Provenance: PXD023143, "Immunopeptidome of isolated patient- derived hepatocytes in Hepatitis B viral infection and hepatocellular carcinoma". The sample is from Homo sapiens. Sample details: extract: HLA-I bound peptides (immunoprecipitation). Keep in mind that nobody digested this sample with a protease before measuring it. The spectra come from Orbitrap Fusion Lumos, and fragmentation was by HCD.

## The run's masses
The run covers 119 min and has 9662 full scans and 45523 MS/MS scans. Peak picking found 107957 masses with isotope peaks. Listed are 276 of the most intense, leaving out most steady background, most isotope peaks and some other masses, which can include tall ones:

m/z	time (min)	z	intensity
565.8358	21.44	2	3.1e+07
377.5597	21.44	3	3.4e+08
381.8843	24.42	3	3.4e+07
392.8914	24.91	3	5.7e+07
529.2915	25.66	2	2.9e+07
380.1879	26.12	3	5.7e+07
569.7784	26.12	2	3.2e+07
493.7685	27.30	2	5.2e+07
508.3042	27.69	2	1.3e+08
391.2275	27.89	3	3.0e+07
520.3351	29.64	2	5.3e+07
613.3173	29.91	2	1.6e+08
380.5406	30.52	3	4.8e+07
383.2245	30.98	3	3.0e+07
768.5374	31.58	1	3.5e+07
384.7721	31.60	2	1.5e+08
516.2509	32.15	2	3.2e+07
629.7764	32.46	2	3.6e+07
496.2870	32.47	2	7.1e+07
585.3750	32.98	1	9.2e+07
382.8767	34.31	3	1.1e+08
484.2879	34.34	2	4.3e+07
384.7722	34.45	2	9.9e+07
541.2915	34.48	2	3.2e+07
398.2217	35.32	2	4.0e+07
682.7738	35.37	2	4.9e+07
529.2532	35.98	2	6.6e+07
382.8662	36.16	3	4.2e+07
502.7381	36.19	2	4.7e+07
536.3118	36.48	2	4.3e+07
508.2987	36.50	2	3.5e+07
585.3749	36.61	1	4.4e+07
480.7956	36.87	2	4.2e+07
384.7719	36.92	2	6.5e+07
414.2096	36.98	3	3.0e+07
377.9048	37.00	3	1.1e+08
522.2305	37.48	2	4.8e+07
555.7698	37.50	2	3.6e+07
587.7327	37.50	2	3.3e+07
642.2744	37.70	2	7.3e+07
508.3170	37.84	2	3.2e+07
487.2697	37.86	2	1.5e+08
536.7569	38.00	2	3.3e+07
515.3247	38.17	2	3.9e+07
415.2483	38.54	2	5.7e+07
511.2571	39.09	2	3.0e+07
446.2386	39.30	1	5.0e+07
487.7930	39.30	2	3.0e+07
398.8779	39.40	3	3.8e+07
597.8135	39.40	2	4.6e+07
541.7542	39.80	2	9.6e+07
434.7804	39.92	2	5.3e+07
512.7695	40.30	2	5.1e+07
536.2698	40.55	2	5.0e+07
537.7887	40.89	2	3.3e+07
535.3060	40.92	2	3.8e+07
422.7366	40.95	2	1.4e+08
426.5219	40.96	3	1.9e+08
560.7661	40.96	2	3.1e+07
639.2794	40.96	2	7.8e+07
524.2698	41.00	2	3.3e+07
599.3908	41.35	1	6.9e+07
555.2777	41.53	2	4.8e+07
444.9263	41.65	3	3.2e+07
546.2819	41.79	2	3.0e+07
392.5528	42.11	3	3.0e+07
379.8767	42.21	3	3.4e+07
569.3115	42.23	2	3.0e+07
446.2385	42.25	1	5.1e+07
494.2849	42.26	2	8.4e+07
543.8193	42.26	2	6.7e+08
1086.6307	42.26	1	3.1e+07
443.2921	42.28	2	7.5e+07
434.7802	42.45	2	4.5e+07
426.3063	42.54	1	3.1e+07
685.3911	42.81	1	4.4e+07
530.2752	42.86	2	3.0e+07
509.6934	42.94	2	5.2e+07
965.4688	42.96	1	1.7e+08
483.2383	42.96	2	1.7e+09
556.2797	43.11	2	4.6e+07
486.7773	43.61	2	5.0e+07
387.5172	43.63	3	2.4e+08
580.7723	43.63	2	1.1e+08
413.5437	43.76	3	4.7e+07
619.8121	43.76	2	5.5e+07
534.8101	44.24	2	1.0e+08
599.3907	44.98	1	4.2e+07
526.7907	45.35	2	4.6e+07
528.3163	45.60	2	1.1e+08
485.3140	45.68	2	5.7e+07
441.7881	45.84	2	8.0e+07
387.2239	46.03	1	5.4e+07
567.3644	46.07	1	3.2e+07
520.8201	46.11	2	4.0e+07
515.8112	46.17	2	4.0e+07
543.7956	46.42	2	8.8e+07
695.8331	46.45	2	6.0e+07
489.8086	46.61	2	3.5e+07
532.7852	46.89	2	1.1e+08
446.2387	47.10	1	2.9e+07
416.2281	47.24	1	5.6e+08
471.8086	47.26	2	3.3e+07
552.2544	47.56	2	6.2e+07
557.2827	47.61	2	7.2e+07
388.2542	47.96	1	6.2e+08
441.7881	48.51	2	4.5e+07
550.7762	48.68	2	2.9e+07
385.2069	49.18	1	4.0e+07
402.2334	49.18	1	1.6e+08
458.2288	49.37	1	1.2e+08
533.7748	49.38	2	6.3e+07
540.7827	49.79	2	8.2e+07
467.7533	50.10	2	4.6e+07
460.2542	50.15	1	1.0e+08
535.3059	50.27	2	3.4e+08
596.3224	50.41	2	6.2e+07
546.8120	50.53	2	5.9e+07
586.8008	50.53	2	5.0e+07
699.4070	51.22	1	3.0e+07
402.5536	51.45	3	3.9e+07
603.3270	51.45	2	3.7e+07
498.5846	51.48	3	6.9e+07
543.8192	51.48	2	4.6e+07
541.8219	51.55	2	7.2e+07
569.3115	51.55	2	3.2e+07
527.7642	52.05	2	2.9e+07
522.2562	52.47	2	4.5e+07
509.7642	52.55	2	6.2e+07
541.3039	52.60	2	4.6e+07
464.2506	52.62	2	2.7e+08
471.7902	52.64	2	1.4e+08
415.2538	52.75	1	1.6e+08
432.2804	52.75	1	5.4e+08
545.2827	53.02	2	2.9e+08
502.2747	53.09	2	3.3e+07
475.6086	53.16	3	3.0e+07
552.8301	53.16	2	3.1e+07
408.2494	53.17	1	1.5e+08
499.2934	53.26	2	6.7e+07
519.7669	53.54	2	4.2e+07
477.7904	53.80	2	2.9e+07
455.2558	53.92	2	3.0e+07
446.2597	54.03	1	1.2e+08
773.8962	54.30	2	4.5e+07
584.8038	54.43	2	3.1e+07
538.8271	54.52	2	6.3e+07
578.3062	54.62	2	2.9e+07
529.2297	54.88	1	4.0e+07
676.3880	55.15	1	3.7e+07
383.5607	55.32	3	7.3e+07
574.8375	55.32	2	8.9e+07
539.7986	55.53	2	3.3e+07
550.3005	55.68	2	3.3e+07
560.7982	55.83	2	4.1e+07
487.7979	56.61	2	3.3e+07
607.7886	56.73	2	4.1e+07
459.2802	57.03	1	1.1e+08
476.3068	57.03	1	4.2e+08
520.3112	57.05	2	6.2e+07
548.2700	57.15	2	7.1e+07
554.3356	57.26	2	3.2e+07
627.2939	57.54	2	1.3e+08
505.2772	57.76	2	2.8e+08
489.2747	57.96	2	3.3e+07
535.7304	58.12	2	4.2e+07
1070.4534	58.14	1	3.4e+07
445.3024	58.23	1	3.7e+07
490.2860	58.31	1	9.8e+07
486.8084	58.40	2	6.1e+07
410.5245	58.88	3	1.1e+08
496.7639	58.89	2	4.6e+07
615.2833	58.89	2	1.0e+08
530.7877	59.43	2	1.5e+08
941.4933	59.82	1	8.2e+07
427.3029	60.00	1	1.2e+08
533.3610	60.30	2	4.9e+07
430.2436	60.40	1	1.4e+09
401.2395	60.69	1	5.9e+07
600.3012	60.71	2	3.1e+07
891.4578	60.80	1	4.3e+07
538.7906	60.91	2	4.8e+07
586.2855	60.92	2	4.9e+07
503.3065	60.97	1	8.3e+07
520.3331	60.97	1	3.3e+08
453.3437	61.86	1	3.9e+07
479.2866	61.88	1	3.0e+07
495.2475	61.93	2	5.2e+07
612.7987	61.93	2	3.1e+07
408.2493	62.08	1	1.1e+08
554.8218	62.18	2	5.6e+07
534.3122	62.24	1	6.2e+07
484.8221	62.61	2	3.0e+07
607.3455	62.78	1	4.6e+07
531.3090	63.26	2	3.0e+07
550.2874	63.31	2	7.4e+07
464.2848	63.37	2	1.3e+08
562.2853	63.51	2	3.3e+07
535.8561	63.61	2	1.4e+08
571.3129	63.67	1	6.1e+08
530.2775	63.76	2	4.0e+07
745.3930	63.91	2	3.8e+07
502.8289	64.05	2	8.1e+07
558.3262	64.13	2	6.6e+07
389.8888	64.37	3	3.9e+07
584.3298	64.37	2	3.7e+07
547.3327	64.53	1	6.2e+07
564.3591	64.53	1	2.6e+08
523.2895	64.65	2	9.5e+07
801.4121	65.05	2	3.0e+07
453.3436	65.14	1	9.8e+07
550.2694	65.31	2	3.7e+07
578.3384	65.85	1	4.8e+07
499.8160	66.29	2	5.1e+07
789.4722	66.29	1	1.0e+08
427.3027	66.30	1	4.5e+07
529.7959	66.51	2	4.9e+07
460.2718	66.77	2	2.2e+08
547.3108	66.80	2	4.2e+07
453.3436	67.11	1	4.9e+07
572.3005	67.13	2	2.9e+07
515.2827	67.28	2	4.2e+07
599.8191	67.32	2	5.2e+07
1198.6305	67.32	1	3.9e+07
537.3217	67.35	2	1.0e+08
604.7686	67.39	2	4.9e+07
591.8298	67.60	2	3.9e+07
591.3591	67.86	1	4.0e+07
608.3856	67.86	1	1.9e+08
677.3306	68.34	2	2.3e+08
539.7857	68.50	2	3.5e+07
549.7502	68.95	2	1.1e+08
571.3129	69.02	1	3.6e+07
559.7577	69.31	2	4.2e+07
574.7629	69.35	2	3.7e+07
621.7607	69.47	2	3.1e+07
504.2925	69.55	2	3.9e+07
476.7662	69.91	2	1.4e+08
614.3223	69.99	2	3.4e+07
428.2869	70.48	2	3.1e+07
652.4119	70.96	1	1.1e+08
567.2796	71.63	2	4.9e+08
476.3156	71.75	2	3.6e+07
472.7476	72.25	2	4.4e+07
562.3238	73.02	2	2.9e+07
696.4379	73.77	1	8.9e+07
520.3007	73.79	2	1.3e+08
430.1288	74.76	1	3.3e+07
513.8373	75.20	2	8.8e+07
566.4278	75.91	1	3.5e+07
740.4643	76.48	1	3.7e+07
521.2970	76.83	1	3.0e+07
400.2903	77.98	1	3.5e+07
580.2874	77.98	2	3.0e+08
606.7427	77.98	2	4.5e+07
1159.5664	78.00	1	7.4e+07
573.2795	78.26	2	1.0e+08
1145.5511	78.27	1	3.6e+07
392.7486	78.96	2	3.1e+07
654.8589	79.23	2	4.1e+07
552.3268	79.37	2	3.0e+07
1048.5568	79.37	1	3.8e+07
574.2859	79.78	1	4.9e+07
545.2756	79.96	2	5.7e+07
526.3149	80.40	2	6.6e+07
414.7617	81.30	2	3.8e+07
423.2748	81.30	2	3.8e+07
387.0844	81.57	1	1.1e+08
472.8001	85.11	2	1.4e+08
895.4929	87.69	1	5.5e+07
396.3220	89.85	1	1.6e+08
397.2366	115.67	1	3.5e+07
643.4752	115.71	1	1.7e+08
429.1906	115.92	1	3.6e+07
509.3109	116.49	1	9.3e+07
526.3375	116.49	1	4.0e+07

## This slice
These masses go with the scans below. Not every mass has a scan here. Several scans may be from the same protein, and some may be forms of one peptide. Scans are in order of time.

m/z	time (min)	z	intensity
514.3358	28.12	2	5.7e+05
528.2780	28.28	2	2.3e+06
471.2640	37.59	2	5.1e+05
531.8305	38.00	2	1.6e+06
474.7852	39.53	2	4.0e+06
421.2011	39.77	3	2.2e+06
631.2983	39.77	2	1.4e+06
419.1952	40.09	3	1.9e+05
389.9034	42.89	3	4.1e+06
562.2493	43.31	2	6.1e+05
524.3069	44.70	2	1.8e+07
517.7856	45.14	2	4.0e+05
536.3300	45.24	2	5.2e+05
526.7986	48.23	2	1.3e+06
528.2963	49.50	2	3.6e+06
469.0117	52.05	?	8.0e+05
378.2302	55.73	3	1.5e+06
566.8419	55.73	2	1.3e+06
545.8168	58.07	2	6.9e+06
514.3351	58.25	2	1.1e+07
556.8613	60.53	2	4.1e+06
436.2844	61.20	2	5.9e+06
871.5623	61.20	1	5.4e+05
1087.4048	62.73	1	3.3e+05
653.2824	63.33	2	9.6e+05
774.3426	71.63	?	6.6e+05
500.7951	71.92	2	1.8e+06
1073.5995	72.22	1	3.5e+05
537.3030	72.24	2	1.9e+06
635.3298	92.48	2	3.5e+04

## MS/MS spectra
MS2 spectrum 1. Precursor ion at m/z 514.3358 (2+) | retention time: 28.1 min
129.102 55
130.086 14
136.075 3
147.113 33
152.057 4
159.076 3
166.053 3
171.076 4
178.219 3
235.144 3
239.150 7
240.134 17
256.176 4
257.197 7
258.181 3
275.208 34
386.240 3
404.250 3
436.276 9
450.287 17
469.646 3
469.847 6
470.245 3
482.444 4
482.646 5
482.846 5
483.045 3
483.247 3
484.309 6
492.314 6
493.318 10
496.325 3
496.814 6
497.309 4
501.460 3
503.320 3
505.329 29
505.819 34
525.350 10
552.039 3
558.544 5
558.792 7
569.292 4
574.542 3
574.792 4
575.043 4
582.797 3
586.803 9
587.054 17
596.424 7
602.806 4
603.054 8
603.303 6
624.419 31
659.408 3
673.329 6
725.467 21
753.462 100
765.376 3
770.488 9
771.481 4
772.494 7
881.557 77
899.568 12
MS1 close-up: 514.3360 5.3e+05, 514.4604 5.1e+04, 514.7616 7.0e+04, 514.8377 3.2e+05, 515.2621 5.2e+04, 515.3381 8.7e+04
Likeliest peptide: VRLGVVEKK
Posterior probability: 99%
Could also be: none in contention
From: Dihydroxyacetone phosphate acyltransferase (GNPAT, O15228)
Matched peaks: y1 = 147.11; y2 = 275.21; y3 = 404.25; y4 = 503.32; y6 = 659.41; y7 = 772.49; b2 = 256.18; b5 = 525.35; b6 = 624.42; b7 = 753.46; b8 = 881.56; y1-18 = 129.10; y1-17 = 130.09; y2-18 = 257.20; y2-17 = 258.18; y3-18 = 386.24; b2-17 = 239.15; a6 = 596.42; a7 = 725.47; p-18^2 = 505.33; p-17^2 = 505.82

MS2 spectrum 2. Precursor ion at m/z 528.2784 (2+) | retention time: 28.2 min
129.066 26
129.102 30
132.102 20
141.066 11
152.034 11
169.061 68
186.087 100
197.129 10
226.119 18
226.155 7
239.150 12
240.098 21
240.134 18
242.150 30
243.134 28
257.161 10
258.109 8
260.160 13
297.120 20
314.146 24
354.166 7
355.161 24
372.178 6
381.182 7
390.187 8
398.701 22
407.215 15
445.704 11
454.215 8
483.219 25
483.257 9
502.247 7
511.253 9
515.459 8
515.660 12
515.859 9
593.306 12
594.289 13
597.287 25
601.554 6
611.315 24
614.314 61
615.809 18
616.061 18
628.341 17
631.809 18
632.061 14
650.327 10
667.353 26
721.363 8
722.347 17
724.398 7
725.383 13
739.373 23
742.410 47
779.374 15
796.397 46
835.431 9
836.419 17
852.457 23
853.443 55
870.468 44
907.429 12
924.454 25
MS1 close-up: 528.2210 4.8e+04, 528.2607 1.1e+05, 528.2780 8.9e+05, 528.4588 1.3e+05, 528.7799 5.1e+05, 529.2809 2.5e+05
Likeliest peptide: GQQKPQEQI
Posterior probability: 99%
Could also be: none in contention
From: HCLS1-binding protein 3 (HS1BP3, Q53T59)
Matched peaks: y1 = 132.10; y2 = 260.16; y5 = 614.31; y6 = 742.41; y7 = 870.47; b2 = 186.09; b3 = 314.15; b6 = 667.35; b7 = 796.40; b7^2 = 398.70; b8 = 924.45; y2-18 = 242.15; y2-17 = 243.13; y3-17 = 372.18; y5-17 = 597.29; y6-18 = 724.40; y6-17 = 725.38; y7-18 = 852.46; y7-17 = 853.44; b2-17 = 169.06; b3-17 = 297.12; b6-17 = 650.33; b7-17 = 779.37; b7-17^2 = 390.19; b8-17 = 907.43; b8-17^2 = 454.22; int PQ = 226.12; int KP = 226.16; int QE-18 = 240.10; int QK = 257.16; int QE = 258.11; int PQE = 355.16; int PQEQ = 483.22; int KPQE = 483.26

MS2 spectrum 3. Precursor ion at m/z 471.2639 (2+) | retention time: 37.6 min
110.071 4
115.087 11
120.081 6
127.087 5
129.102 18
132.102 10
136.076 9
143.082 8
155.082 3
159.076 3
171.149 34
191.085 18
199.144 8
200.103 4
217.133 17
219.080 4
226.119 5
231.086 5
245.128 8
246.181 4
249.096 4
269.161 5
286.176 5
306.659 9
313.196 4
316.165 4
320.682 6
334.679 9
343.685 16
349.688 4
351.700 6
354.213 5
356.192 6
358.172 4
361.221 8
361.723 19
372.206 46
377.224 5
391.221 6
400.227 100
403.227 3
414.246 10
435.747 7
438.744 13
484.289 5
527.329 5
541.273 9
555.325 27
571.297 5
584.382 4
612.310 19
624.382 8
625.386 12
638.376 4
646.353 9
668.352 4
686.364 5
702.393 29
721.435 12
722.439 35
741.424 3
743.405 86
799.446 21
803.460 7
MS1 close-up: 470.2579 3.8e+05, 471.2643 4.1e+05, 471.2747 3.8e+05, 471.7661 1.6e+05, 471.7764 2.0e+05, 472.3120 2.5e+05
Likeliest peptide: AAPFAKSHL
Posterior probability: 99%
Could also be: none in contention
From: Nuclear pore complex protein Nup214 (NUP214, P35658)
Matched peaks: y1 = 132.10; y2 = 269.16; y3 = 356.19; y4 = 484.29; y5 = 555.33; y6 = 702.39; y6^2 = 351.70; y7 = 799.45; y7^2 = 400.23; y8^2 = 435.75; b2 = 143.08; y7-18^2 = 391.22; a2 = 115.09; int APF = 316.17; int PFAKSH = 668.35; immonium H = 110.07; immonium F = 120.08

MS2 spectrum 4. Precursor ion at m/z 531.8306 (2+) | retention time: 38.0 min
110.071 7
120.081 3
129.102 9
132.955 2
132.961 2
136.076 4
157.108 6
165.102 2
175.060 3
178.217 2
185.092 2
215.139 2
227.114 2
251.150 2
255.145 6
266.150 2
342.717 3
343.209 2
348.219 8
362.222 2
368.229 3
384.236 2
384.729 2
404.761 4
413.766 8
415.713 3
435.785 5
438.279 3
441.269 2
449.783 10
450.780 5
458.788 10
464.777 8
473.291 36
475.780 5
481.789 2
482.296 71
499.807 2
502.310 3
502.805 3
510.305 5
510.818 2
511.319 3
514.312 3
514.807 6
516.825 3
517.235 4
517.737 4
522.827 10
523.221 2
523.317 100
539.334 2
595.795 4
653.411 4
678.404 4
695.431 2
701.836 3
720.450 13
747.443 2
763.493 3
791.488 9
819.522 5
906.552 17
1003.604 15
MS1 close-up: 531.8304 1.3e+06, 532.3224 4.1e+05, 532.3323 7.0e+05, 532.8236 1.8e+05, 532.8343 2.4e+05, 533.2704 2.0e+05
Likeliest peptide: RSVPVRLHV
Posterior probability: 99%
Could also be: none in contention
From: Signal peptidase complex subunit 3 (SPCS3, P61009)
Matched peaks: y2 = 255.15; y3 = 368.23; y6 = 720.45; y7 = 819.52; y8 = 906.55; b3 = 343.21; b5 = 539.33; b6 = 695.43; b6^2 = 348.22; b7^2 = 404.76; b8^2 = 473.29; b2-17 = 227.11; b6-17 = 678.40; b7-17 = 791.49; b8-17^2 = 464.78; p-18^2 = 522.83; p-17^2 = 523.32; int LH = 251.15; immonium H = 110.07

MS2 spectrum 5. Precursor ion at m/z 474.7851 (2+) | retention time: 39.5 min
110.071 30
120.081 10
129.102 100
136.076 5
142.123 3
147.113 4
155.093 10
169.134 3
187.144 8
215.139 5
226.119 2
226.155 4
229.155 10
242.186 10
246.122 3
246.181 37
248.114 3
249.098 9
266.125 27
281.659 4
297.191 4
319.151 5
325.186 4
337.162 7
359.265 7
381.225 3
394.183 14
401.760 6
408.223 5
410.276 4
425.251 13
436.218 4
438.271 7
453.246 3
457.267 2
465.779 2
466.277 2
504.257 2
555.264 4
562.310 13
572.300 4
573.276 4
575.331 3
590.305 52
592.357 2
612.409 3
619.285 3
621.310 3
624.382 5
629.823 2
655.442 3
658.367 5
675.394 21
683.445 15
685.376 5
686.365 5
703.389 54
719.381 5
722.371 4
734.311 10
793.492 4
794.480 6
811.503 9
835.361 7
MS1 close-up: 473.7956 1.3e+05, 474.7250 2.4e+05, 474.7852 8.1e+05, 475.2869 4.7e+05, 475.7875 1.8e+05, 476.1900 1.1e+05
Likeliest peptide: HQAGPVIKV
Posterior probability: 99%
Could also be: none in contention
From: RNA-binding protein 7 (RBM7, Q9Y580)
Matched peaks: y2 = 246.18; y3 = 359.27; y6 = 612.41; y7 = 683.45; y8 = 811.50; b2 = 266.13; b3 = 337.16; b4 = 394.18; b5^2 = 246.12; b6 = 590.31; b7 = 703.39; y2-17 = 229.16; y8-17 = 794.48; b2-18 = 248.11; b2-17 = 249.10; b3-18 = 319.15; b6-18 = 572.30; b6-17 = 573.28; b7-18 = 685.38; b7-17 = 686.37; a6 = 562.31; a7 = 675.39; p-18^2 = 465.78; p-17^2 = 466.28; int AGP = 226.12; int IK = 242.19; int AGPV = 325.19; immonium H = 110.07

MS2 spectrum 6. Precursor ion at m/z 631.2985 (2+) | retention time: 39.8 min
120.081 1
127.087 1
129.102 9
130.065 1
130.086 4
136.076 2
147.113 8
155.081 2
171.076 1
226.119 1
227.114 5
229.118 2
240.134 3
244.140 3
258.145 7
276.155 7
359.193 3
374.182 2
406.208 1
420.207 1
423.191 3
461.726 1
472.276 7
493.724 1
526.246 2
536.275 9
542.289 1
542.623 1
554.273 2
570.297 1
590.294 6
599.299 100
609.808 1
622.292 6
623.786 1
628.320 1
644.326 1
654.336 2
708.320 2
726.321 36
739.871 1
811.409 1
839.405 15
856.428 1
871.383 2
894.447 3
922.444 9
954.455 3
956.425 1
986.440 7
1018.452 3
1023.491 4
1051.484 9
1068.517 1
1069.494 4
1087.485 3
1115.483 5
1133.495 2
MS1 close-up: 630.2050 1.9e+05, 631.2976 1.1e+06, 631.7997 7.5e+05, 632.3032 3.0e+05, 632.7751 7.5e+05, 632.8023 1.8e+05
Likeliest peptide: SRFYGDLM(ox)EK
Posterior probability: 99%
Could also be: none in contention
From: Probable ATP-dependent RNA helicase DDX23 (DDX23, Q9BUQ8)
Matched peaks: y1 = 147.11; y2 = 276.16; y3 = 423.19; y4 = 536.28; y6 = 708.32; y7 = 871.38; y8 = 1018.45; b2 = 244.14; b4 = 554.27; b6 = 726.32; b7 = 839.41; b7^2 = 420.21; b8 = 986.44; b8^2 = 493.72; b9 = 1115.48; y1-18 = 129.10; y1-17 = 130.09; y2-18 = 258.15; y3-64 = 359.19; y4-64 = 472.28; y6-64 = 644.33; y8-64 = 954.46; b2-17 = 227.11; b3-17 = 374.18; b8-64 = 922.44; b9-64 = 1051.48; a7 = 811.41; a9 = 1087.49; p-64^2 = 599.30; p-18^2 = 622.29; int DL = 229.12; immonium F = 120.08; immonium Y = 136.08

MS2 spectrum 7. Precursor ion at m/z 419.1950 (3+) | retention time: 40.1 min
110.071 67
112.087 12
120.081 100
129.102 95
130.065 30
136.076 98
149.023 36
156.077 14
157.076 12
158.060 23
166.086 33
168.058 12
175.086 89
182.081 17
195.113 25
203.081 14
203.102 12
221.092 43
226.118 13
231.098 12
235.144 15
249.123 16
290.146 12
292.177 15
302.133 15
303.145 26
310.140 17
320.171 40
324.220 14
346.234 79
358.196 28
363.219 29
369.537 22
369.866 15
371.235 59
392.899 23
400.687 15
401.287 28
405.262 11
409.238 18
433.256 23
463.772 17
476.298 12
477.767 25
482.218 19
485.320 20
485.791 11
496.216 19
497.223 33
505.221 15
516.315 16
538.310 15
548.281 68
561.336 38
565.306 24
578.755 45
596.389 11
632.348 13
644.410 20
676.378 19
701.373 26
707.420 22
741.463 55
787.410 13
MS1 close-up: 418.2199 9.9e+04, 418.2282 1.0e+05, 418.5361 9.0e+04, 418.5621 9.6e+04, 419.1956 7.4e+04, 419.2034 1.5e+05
Likeliest peptide: no peptide assigned

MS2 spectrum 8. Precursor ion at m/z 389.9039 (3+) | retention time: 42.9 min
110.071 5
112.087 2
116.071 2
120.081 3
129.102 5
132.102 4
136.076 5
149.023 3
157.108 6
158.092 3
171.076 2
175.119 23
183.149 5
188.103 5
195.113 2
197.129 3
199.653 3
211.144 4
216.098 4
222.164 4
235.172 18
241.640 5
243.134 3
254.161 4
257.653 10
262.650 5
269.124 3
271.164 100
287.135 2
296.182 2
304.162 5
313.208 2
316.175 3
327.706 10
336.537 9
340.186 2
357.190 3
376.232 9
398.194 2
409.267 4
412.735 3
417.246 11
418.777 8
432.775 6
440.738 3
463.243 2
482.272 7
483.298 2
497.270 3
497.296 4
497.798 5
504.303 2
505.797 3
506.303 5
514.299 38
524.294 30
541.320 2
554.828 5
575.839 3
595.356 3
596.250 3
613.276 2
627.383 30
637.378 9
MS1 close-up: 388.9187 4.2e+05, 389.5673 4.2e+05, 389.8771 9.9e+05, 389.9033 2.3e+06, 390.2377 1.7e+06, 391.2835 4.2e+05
Likeliest peptide: RRLDLPIER
Posterior probability: 99%
Could also be: none in contention
From: CTP synthase 1 (CTPS1, P17812)
Matched peaks: y1 = 175.12; y2 = 304.16; y3 = 417.25; y4 = 514.30; y4^2 = 257.65; y5 = 627.38; y8^2 = 506.30; b2 = 313.21; b2^2 = 157.11; b4 = 541.32; b4^2 = 271.16; b5^2 = 327.71; b6^2 = 376.23; b7^2 = 432.78; b8^2 = 497.30; y1-17 = 158.09; y2-17 = 287.14; y4-17 = 497.27; b2-17 = 296.18; b3-17 = 409.27; b4-17 = 524.29; b4-17^2 = 262.65; b5-17 = 637.38; int LP-28 = 183.15; int LP = 211.14; int IE = 243.13; int PIE = 340.19; immonium R-17 = 112.09

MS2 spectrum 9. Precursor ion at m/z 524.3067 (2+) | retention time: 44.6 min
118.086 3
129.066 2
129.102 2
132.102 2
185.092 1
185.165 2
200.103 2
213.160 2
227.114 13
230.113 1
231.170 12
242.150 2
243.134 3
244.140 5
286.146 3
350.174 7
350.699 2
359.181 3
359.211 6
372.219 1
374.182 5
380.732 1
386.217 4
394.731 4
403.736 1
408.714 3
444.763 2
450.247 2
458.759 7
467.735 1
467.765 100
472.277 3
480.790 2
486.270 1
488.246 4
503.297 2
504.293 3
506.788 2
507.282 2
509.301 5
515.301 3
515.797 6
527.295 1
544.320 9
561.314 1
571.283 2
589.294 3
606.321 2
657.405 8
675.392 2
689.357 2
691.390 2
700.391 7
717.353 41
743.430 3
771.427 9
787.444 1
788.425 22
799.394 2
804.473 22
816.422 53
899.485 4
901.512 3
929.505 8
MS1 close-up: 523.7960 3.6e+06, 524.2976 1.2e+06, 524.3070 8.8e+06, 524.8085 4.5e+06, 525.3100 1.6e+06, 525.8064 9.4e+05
Likeliest peptide: SRFLGRAQL
Posterior probability: 99%
Could also be: none in contention
From: SLAM family member 8 (SLAMF8, Q9P0V8)
Matched peaks: y1 = 132.10; y5 = 544.32; y6 = 657.41; y7 = 804.47; y8^2 = 480.79; b2 = 244.14; b4 = 504.29; b5 = 561.31; b6^2 = 359.21; b7^2 = 394.73; b8^2 = 458.76; y2-18 = 242.15; y2-17 = 243.13; y5-17 = 527.30; y7-17 = 787.44; y8-17^2 = 472.28; b2-17 = 227.11; b3-17 = 374.18; b6-17 = 700.39; b6-17^2 = 350.70; b7-17 = 771.43; b7-17^2 = 386.22; b8-17 = 899.49; b8-17^2 = 450.25; p-18^2 = 515.30; p-17^2 = 515.80

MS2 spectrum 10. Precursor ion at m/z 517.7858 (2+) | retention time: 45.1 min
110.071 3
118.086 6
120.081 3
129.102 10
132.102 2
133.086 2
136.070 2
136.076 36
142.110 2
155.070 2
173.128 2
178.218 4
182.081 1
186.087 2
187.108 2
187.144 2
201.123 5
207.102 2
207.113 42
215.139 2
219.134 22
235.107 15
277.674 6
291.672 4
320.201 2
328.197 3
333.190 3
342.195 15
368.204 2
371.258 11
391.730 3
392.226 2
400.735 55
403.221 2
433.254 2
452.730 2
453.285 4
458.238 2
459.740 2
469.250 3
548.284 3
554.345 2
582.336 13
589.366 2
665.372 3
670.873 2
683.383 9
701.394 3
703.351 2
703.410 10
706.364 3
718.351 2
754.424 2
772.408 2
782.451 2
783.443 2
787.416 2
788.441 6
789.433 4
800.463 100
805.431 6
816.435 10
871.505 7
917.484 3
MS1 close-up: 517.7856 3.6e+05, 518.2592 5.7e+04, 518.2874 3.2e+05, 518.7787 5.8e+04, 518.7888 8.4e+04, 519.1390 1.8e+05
Likeliest peptide: YAPNRTITV
Posterior probability: 99%
Could also be: none in contention
From: Tyrosine-protein kinase JAK1 (JAK1, P23458)
Matched peaks: y1 = 118.09; y2 = 219.13; y5 = 589.37; y6 = 703.41; y7 = 800.46; y7^2 = 400.74; y8 = 871.51; b2 = 235.11; b6 = 703.35; b7 = 816.44; b8 = 917.48; y2-18 = 201.12; y7-18 = 782.45; y7-17 = 783.44; y7-18^2 = 391.73; a2 = 207.11; a7 = 788.44; int TI-28 = 187.14; int TI = 215.14; int PNR = 368.20; int PNRT = 469.25; int PNRTI = 582.34; int PNRTIT = 683.38; immonium Y = 136.08

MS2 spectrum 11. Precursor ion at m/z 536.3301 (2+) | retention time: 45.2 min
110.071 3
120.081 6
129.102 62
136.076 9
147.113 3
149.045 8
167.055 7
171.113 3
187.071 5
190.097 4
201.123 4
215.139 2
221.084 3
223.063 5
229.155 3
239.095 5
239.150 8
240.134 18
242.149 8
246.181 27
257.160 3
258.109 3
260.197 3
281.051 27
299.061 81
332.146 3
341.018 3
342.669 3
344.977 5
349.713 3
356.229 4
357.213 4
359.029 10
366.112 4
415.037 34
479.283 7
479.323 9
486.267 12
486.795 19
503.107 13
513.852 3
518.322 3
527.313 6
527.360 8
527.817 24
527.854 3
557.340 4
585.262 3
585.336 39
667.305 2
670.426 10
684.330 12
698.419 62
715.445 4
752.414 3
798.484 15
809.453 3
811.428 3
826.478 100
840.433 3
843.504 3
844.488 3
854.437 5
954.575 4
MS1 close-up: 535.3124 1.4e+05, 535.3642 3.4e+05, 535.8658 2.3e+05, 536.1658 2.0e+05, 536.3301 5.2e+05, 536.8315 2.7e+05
Likeliest peptide: RSIEVLQKV
Posterior probability: 95%
Could also be: none in contention
From: Putative rhophilin-2-like protein RHPN2P1 (RHPN2P1, A8MT19) (or a close relative)
Matched peaks: y2 = 246.18; b4 = 486.27; b5 = 585.34; b6 = 698.42; b6^2 = 349.71; b7 = 826.48; b8 = 954.58; y2-17 = 229.16; y3-18 = 356.23; y3-17 = 357.21; b7-17 = 809.45; a5 = 557.34; a6 = 670.43; a7 = 798.48; p-17^2 = 527.82

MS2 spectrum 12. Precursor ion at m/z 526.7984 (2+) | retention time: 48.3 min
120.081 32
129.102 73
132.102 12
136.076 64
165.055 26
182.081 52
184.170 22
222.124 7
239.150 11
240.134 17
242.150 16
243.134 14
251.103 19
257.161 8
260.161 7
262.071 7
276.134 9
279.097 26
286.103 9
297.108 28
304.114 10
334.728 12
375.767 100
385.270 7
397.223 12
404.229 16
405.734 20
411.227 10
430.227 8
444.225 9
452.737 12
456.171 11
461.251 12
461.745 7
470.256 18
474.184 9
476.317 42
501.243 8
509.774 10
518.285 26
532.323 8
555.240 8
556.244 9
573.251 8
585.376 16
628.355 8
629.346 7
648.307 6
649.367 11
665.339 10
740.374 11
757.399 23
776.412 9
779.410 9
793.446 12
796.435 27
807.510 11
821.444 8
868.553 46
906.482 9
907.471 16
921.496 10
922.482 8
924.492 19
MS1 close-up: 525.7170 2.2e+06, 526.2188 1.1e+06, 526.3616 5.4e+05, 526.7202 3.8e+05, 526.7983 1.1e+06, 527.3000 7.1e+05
Likeliest peptide: KQFKNFQI
Posterior probability: 99%
Could also be: none in contention
From: Tyrosine-protein kinase JAK1 (JAK1, P23458)
Matched peaks: y1 = 132.10; y2 = 260.16; y5 = 649.37; y6 = 796.44; y7 = 924.49; b2 = 257.16; b3 = 404.23; b4 = 532.32; b6^2 = 397.22; b7 = 921.50; b7^2 = 461.25; y2-18 = 242.15; y2-17 = 243.13; y6-17 = 779.41; y7-17 = 907.47; b2-18 = 239.15; b2-17 = 240.13; b5-18 = 628.36; b5-17 = 629.35; b6-17 = 776.41; b7-17^2 = 452.74; p-17^2 = 518.29; immonium F = 120.08

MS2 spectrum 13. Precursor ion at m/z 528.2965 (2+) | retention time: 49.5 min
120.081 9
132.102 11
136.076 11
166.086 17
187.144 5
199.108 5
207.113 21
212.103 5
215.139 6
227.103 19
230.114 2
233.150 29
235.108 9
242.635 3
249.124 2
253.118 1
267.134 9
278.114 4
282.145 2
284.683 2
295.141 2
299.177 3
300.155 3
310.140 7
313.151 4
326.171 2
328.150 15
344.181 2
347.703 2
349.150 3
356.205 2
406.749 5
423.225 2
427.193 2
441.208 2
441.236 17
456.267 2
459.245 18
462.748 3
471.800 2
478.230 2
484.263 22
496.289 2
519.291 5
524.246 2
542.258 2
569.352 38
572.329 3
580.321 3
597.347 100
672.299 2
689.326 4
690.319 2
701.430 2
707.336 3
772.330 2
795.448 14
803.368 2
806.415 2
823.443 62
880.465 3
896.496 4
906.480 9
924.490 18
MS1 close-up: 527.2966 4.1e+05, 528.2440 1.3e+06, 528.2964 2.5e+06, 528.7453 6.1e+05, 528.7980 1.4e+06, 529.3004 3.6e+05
Likeliest peptide: RQAQLPETI
Posterior probability: 99%
Could also be: none in contention
From: Solute carrier family 22 member 7 (SLC22A7, Q9Y694)
Matched peaks: y1 = 132.10; y2 = 233.15; y4 = 459.25; y5 = 572.33; b3 = 356.21; b4 = 484.26; b4^2 = 242.64; b5 = 597.35; b5^2 = 299.18; b6^2 = 347.70; b7 = 823.44; b8 = 924.49; b8^2 = 462.75; y2-18 = 215.14; y3-18 = 344.18; y4-18 = 441.24; b5-17 = 580.32; b7-17 = 806.42; b8-18 = 906.48; a4 = 456.27; a5 = 569.35; a7 = 795.45; a8 = 896.50; p-18^2 = 519.29; int PE-28 = 199.11; int PE = 227.10; int PET-18 = 310.14; int PET = 328.15

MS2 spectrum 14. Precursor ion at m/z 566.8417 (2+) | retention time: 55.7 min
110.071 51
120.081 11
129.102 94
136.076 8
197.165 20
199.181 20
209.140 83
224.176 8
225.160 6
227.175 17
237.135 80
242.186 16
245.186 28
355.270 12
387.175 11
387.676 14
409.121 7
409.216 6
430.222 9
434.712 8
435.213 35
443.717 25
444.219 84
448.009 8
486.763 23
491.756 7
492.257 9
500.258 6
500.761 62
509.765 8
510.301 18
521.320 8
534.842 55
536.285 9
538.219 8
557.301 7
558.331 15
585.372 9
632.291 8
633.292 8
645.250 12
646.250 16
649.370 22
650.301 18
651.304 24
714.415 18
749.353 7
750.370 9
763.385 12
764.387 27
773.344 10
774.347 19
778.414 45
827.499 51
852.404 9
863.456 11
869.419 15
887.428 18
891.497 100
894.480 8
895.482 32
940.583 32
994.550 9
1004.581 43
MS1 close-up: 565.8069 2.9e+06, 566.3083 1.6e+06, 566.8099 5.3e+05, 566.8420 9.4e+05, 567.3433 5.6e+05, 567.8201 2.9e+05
Likeliest peptide: KLLEIM(ox)TRI
Posterior probability: 99%
Could also be: none in contention
From: Interferon-induced helicase C domain-containing protein 1 (IFIH1, Q9BYX4)
Matched peaks: y4 = 536.29; y5 = 649.37; y6 = 778.41; y7 = 891.50; y8 = 1004.58; b2 = 242.19; b3 = 355.27; y5-64 = 585.37; y6-64 = 714.42; y7-64 = 827.50; y8-64 = 940.58; b2-18 = 224.18; b2-17 = 225.16; p-64^2 = 534.84; p-17^2 = 558.33

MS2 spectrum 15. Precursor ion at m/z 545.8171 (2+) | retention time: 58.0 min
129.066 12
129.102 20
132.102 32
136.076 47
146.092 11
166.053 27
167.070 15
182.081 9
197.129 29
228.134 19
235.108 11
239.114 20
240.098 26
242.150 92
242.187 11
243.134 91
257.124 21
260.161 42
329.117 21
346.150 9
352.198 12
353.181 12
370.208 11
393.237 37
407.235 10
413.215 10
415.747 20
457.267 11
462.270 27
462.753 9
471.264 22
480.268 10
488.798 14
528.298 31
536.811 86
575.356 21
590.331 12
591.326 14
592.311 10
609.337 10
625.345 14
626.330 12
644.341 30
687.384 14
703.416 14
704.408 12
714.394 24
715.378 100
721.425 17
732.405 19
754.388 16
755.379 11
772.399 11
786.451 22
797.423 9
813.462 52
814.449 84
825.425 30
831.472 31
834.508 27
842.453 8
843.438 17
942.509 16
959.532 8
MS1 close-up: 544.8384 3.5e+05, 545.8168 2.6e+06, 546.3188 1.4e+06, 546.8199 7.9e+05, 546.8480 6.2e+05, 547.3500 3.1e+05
Likeliest peptide: QQLKYAVQI
Posterior probability: 99%
Could also be: none in contention
From: Tyrosine-protein kinase JAK1 (JAK1, P23458)
Matched peaks: y1 = 132.10; y2 = 260.16; y6 = 721.43; y7 = 834.51; b2 = 257.12; b3 = 370.21; b6 = 732.41; b7 = 831.47; b8 = 959.53; b8^2 = 480.27; y2-18 = 242.15; y2-17 = 243.13; b2-18 = 239.11; b2-17 = 240.10; b3-18 = 352.20; b3-17 = 353.18; b5-17 = 644.34; b6-18 = 714.39; b6-17 = 715.38; b7-18 = 813.46; b7-17 = 814.45; b7-18^2 = 407.24; b8-17 = 942.51; b8-18^2 = 471.26; a6 = 704.41; p-18^2 = 536.81; int VQ = 228.13; int YA = 235.11; int LK = 242.19; int KYAV = 462.27; immonium Y = 136.08

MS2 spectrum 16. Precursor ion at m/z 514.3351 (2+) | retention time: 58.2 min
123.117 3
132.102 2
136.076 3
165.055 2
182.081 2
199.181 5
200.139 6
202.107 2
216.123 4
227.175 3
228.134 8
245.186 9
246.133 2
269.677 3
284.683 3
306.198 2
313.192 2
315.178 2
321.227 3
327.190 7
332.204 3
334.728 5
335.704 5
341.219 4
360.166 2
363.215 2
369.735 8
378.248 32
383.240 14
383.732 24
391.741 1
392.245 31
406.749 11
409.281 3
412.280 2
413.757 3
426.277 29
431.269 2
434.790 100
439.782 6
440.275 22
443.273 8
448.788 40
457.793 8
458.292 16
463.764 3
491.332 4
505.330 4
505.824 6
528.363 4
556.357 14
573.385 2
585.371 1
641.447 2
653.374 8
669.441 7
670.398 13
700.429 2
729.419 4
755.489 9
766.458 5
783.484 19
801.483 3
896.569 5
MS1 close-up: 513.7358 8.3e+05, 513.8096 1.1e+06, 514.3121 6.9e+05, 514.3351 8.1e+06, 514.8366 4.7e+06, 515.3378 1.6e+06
Likeliest peptide: RTGKINLLI
Posterior probability: 99%
Could also be: none in contention
From: Interferon-induced helicase C domain-containing protein 1 (IFIH1, Q9BYX4)
Matched peaks: y1 = 132.10; y2 = 245.19; b3 = 315.18; b4 = 443.27; b5 = 556.36; b6 = 670.40; b6^2 = 335.70; b7 = 783.48; b7^2 = 392.25; b8 = 896.57; b8^2 = 448.79; y2-18 = 227.18; b5-18^2 = 269.68; b6-17 = 653.37; b6-17^2 = 327.19; b7-17 = 766.46; b7-18^2 = 383.24; b7-17^2 = 383.73; b8-18^2 = 439.78; b8-17^2 = 440.28; a5 = 528.36; a7 = 755.49; p-18^2 = 505.33; p-17^2 = 505.82; int IN-28 = 200.14; int IN = 228.13; int INL = 341.22

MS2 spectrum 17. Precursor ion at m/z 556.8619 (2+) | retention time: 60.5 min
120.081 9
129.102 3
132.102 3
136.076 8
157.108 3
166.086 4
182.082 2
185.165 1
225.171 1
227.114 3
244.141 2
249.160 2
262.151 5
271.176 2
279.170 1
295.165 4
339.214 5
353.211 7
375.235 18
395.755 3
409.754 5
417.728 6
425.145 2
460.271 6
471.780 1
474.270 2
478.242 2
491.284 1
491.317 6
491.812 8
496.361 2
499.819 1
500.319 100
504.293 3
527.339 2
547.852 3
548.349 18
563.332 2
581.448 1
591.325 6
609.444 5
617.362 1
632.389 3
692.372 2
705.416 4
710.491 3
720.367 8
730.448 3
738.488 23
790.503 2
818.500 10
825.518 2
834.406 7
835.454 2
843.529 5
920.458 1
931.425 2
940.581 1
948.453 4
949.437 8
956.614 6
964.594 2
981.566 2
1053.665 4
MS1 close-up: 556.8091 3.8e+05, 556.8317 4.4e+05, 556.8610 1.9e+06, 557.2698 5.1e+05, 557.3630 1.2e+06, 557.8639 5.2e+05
Likeliest peptide: no peptide assigned

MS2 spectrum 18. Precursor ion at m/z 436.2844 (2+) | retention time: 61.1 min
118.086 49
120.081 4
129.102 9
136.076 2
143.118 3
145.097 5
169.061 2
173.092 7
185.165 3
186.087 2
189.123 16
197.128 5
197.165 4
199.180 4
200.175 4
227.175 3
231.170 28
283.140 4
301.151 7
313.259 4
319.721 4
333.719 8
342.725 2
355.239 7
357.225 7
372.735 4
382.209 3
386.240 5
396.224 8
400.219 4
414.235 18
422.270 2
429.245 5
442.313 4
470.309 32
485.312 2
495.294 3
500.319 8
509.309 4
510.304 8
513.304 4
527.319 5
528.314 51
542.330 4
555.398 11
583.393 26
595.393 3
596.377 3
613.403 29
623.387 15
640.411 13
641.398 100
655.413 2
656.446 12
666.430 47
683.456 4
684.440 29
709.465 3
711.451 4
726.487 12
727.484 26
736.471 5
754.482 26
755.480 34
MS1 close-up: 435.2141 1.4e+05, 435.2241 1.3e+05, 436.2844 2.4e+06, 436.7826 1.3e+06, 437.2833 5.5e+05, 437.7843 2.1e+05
Likeliest peptide: KVGGSVLLV
Posterior probability: 99%
Could also be: none in contention
From: SLAM family member 8 (SLAMF8, Q9P0V8)
Matched peaks: y1 = 118.09; y2 = 231.17; b5 = 429.25; b6 = 528.31; b7 = 641.40; b8 = 754.48; b6-18 = 510.30; b7-18 = 623.39; b8-18 = 736.47; a2 = 200.18; a6 = 500.32; a7 = 613.40; a8 = 726.49; int VGGS = 301.15

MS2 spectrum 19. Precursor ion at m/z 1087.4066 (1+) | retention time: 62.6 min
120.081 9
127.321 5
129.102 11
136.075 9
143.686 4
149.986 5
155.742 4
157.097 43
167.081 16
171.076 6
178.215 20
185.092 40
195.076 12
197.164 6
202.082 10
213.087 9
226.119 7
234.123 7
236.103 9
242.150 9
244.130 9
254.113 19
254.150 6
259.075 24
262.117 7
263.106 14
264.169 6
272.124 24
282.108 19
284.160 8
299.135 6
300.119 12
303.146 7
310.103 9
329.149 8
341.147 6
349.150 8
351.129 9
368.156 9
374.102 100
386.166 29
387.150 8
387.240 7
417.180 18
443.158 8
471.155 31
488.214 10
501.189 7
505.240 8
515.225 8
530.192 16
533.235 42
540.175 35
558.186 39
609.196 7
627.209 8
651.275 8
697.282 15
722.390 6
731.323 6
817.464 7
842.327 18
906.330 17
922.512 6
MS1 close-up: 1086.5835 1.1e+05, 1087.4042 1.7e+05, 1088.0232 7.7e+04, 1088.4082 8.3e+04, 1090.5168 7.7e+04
Likeliest peptide: (pyro)-QM(ox)DPSSNFY
Posterior probability: 99%
Could also be: none in contention
From: Ras-GEF domain-containing family member 1B (RASGEF1B, Q0VAM2)
Matched peaks: y2 = 329.15; b2 = 259.08; b3 = 374.10; b4 = 471.16; b5 = 558.19; b8 = 906.33; y6-17 = 697.28; b2-64 = 195.08; b3-64 = 310.10; b5-18 = 540.18; b6-18 = 627.21; b8-64 = 842.33; a4 = 443.16; a5 = 530.19; int PSS-18 = 254.11; int PSS = 272.12; int DPS-18 = 282.11; int DPS = 300.12; int SNF = 349.15; int PSSN = 386.17; int DPSS = 387.15; int PSSNF = 533.24; immonium F = 120.08; immonium Y = 136.08

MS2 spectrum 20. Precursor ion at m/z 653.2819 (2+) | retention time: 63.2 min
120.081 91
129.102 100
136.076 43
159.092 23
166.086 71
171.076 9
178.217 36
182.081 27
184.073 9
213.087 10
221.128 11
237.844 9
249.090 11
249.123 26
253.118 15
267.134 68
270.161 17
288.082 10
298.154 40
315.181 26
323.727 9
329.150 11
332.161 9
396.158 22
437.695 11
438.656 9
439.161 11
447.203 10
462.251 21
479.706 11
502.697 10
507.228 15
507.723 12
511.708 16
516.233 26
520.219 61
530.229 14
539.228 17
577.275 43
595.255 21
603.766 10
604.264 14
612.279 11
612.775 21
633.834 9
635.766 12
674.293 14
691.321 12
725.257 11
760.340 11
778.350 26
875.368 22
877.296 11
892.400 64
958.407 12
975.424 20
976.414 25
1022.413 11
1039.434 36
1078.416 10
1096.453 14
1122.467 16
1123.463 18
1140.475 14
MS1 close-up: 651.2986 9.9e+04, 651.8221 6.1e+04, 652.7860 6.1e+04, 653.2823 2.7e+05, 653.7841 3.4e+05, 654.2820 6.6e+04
Likeliest peptide: KWFDNSNM(ox)TF
Posterior probability: 99%
Could also be: none in contention
From: CD302 antigen (CD302, Q8IX05)
Matched peaks: y1 = 166.09; y2 = 267.13; b2 = 315.18; b3 = 462.25; b4 = 577.28; b5 = 691.32; b6 = 778.35; b7 = 892.40; b8 = 1039.43; b8^2 = 520.22; b9 = 1140.48; y2-18 = 249.12; y3-18 = 396.16; b2-17 = 298.15; b5-17 = 674.29; b6-18 = 760.34; b7-17 = 875.37; b7-18^2 = 437.70; b8-17 = 1022.41; b8-17^2 = 511.71; b9-18 = 1122.47; b9-17 = 1123.46; int M(ox)T = 249.09; immonium F = 120.08; immonium W = 159.09

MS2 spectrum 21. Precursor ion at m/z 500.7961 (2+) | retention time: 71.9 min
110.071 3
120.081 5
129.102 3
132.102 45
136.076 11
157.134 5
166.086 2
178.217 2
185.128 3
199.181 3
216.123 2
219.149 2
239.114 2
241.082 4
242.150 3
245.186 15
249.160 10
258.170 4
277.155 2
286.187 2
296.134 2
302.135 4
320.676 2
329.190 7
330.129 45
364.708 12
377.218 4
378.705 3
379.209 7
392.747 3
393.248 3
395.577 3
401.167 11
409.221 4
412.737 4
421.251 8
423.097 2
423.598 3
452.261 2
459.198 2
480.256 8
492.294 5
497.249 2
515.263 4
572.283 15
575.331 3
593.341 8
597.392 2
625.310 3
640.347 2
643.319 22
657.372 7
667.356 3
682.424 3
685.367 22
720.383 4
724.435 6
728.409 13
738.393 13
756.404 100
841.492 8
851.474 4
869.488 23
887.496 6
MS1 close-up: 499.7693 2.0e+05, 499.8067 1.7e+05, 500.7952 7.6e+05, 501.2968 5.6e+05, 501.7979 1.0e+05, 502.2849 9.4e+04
Likeliest peptide: IYTHGLALL
Posterior probability: 99%
Could also be: none in contention
From: Progestin and adipoQ receptor family member 4 (PAQR4, Q8N4S7)
Matched peaks: y1 = 132.10; y2 = 245.19; y7 = 724.44; y8 = 887.50; b2 = 277.16; b4 = 515.26; b5 = 572.28; b6 = 685.37; b7 = 756.40; b7^2 = 378.71; b8 = 869.49; b4-18 = 497.25; b6-18 = 667.36; b7-18 = 738.39; b8-18 = 851.47; a2 = 249.16; a6 = 657.37; a7 = 728.41; a8 = 841.49; int LA-28 = 157.13; int LA = 185.13; int TH = 239.11; int GLA = 242.15; int THG = 296.13; int HGLA = 379.21; int THGL = 409.22; int YTHG = 459.20; immonium H = 110.07; immonium Y = 136.08

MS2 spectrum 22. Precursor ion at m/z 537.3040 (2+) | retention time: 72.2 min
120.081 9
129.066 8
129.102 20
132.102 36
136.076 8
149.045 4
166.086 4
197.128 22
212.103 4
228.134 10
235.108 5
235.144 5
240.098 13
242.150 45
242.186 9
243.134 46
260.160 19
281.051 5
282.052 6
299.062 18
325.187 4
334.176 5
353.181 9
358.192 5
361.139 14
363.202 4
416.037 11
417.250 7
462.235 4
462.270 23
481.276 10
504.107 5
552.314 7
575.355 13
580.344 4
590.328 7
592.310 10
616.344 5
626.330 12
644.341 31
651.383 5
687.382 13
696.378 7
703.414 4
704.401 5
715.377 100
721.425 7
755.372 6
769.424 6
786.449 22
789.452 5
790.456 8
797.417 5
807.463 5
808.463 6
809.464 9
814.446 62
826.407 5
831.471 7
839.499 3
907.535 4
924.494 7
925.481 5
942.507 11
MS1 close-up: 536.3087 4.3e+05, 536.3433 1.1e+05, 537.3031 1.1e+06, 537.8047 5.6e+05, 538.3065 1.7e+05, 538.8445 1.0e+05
Relative to scan 15, the neutral mass is about 17.03 Da lighter. Shared peaks include that scan's y1, y2 and y6. Moved by the same mass: scan 15's b2 to 240.10, b3 to 353.18, b6 to 715.38, b7 to 814.45, b8 to 942.51.
Likeliest peptide: (pyro)-QQLKYAVQI
Posterior probability: 99%
Could also be: none in contention
From: Tyrosine-protein kinase JAK1 (JAK1, P23458)
Matched peaks: y1 = 132.10; y2 = 260.16; y6 = 721.43; b2 = 240.10; b3 = 353.18; b4 = 481.28; b5 = 644.34; b6 = 715.38; b6^2 = 358.19; b7 = 814.45; b8 = 942.51; y2-18 = 242.15; y2-17 = 243.13; y6-17 = 704.40; b5-18 = 626.33; b7-17 = 797.42; b8-18 = 924.49; b8-17 = 925.48; a2 = 212.10; a3 = 325.19; a5 = 616.34; a6 = 687.38; a7 = 786.45; int VQ = 228.13; int YA = 235.11; int LK = 242.19; int YAV = 334.18; int KYA = 363.20; int YAVQ = 462.24; int KYAV = 462.27; immonium Y = 136.08

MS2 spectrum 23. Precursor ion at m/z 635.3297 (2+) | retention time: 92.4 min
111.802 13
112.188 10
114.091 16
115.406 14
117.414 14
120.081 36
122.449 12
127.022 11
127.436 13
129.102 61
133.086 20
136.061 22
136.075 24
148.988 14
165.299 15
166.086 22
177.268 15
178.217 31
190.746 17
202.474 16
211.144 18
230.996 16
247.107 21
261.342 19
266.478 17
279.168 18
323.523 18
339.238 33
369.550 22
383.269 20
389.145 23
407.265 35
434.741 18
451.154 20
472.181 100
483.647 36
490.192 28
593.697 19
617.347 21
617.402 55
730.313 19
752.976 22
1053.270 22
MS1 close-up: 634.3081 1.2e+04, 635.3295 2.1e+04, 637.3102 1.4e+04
Likeliest peptide: (pyro)-QYNTYPIKLF
Posterior probability: 99%
Could also be: none in contention
From: Protein transport protein Sec61 subunit alpha isoform 1 (SEC61A1, P61619)
Matched peaks: y1 = 166.09; y2 = 279.17; y3 = 407.27; y5 = 617.40; b3 = 389.15; b4 = 490.19; b4-18 = 472.18; a2 = 247.11; int PIK = 339.24; immonium F = 120.08; immonium Y = 136.08

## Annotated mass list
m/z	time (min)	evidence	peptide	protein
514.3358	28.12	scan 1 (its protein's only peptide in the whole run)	VRLGVVEKK	GNPAT (rests on one peptide)
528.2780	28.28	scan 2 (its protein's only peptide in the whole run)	GQQKPQEQI	HS1BP3 (rests on one peptide)
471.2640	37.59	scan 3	AAPFAKSHL	NUP214
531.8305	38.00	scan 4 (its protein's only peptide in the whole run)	RSVPVRLHV	SPCS3 (rests on one peptide)
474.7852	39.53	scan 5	HQAGPVIKV	RBM7
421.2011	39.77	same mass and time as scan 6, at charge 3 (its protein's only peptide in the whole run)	SRFYGDLM(ox)EK	DDX23 (rests on one peptide)
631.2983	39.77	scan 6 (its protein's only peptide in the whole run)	SRFYGDLM(ox)EK	DDX23 (rests on one peptide)
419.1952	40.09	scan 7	no label	-
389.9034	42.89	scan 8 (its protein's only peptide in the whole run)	RRLDLPIER	CTPS1 (rests on one peptide)
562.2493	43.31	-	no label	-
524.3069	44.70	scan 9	SRFLGRAQL	SLAMF8
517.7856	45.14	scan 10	YAPNRTITV	JAK1
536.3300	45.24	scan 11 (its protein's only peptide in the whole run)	RSIEVLQKV	RHPN2P1 (or a close relative) (rests on one peptide)
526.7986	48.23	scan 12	KQFKNFQI	JAK1
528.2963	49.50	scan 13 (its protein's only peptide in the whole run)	RQAQLPETI	SLC22A7 (rests on one peptide)
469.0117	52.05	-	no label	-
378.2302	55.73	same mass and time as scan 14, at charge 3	KLLEIM(ox)TRI	IFIH1
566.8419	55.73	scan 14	KLLEIM(ox)TRI	IFIH1
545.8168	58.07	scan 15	QQLKYAVQI	JAK1
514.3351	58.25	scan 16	RTGKINLLI	IFIH1
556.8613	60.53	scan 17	no label	-
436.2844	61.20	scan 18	KVGGSVLLV	SLAMF8
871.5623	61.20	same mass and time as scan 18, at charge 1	KVGGSVLLV	SLAMF8
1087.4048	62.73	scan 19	(pyro)-QM(ox)DPSSNFY	RASGEF1B
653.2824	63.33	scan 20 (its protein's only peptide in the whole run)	KWFDNSNM(ox)TF	CD302 (rests on one peptide)
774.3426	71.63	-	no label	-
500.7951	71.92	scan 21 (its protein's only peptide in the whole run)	IYTHGLALL	PAQR4 (rests on one peptide)
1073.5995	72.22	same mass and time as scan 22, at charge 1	(pyro)-QQLKYAVQI	JAK1
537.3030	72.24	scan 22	(pyro)-QQLKYAVQI	JAK1
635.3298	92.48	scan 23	(pyro)-QYNTYPIKLF	SEC61A1

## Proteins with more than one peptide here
- Scans 9 and 18: 2 peptides of SLAM family member 8 (SLAMF8, Q9P0V8). These scans cover residues 28-36 and 74-82 of its 285 residues.
- Scans 10, 12, 15 and 22: 3 peptides of Tyrosine-protein kinase JAK1 (JAK1, P23458). These scans cover residues 89-97, 493-500 and 979-987 of its 1154 residues.
- Scans 14 and 16: 2 peptides of Interferon-induced helicase C domain-containing protein 1 (IFIH1, Q9BYX4). These scans cover residues 553-561 and 779-787 of its 1025 residues.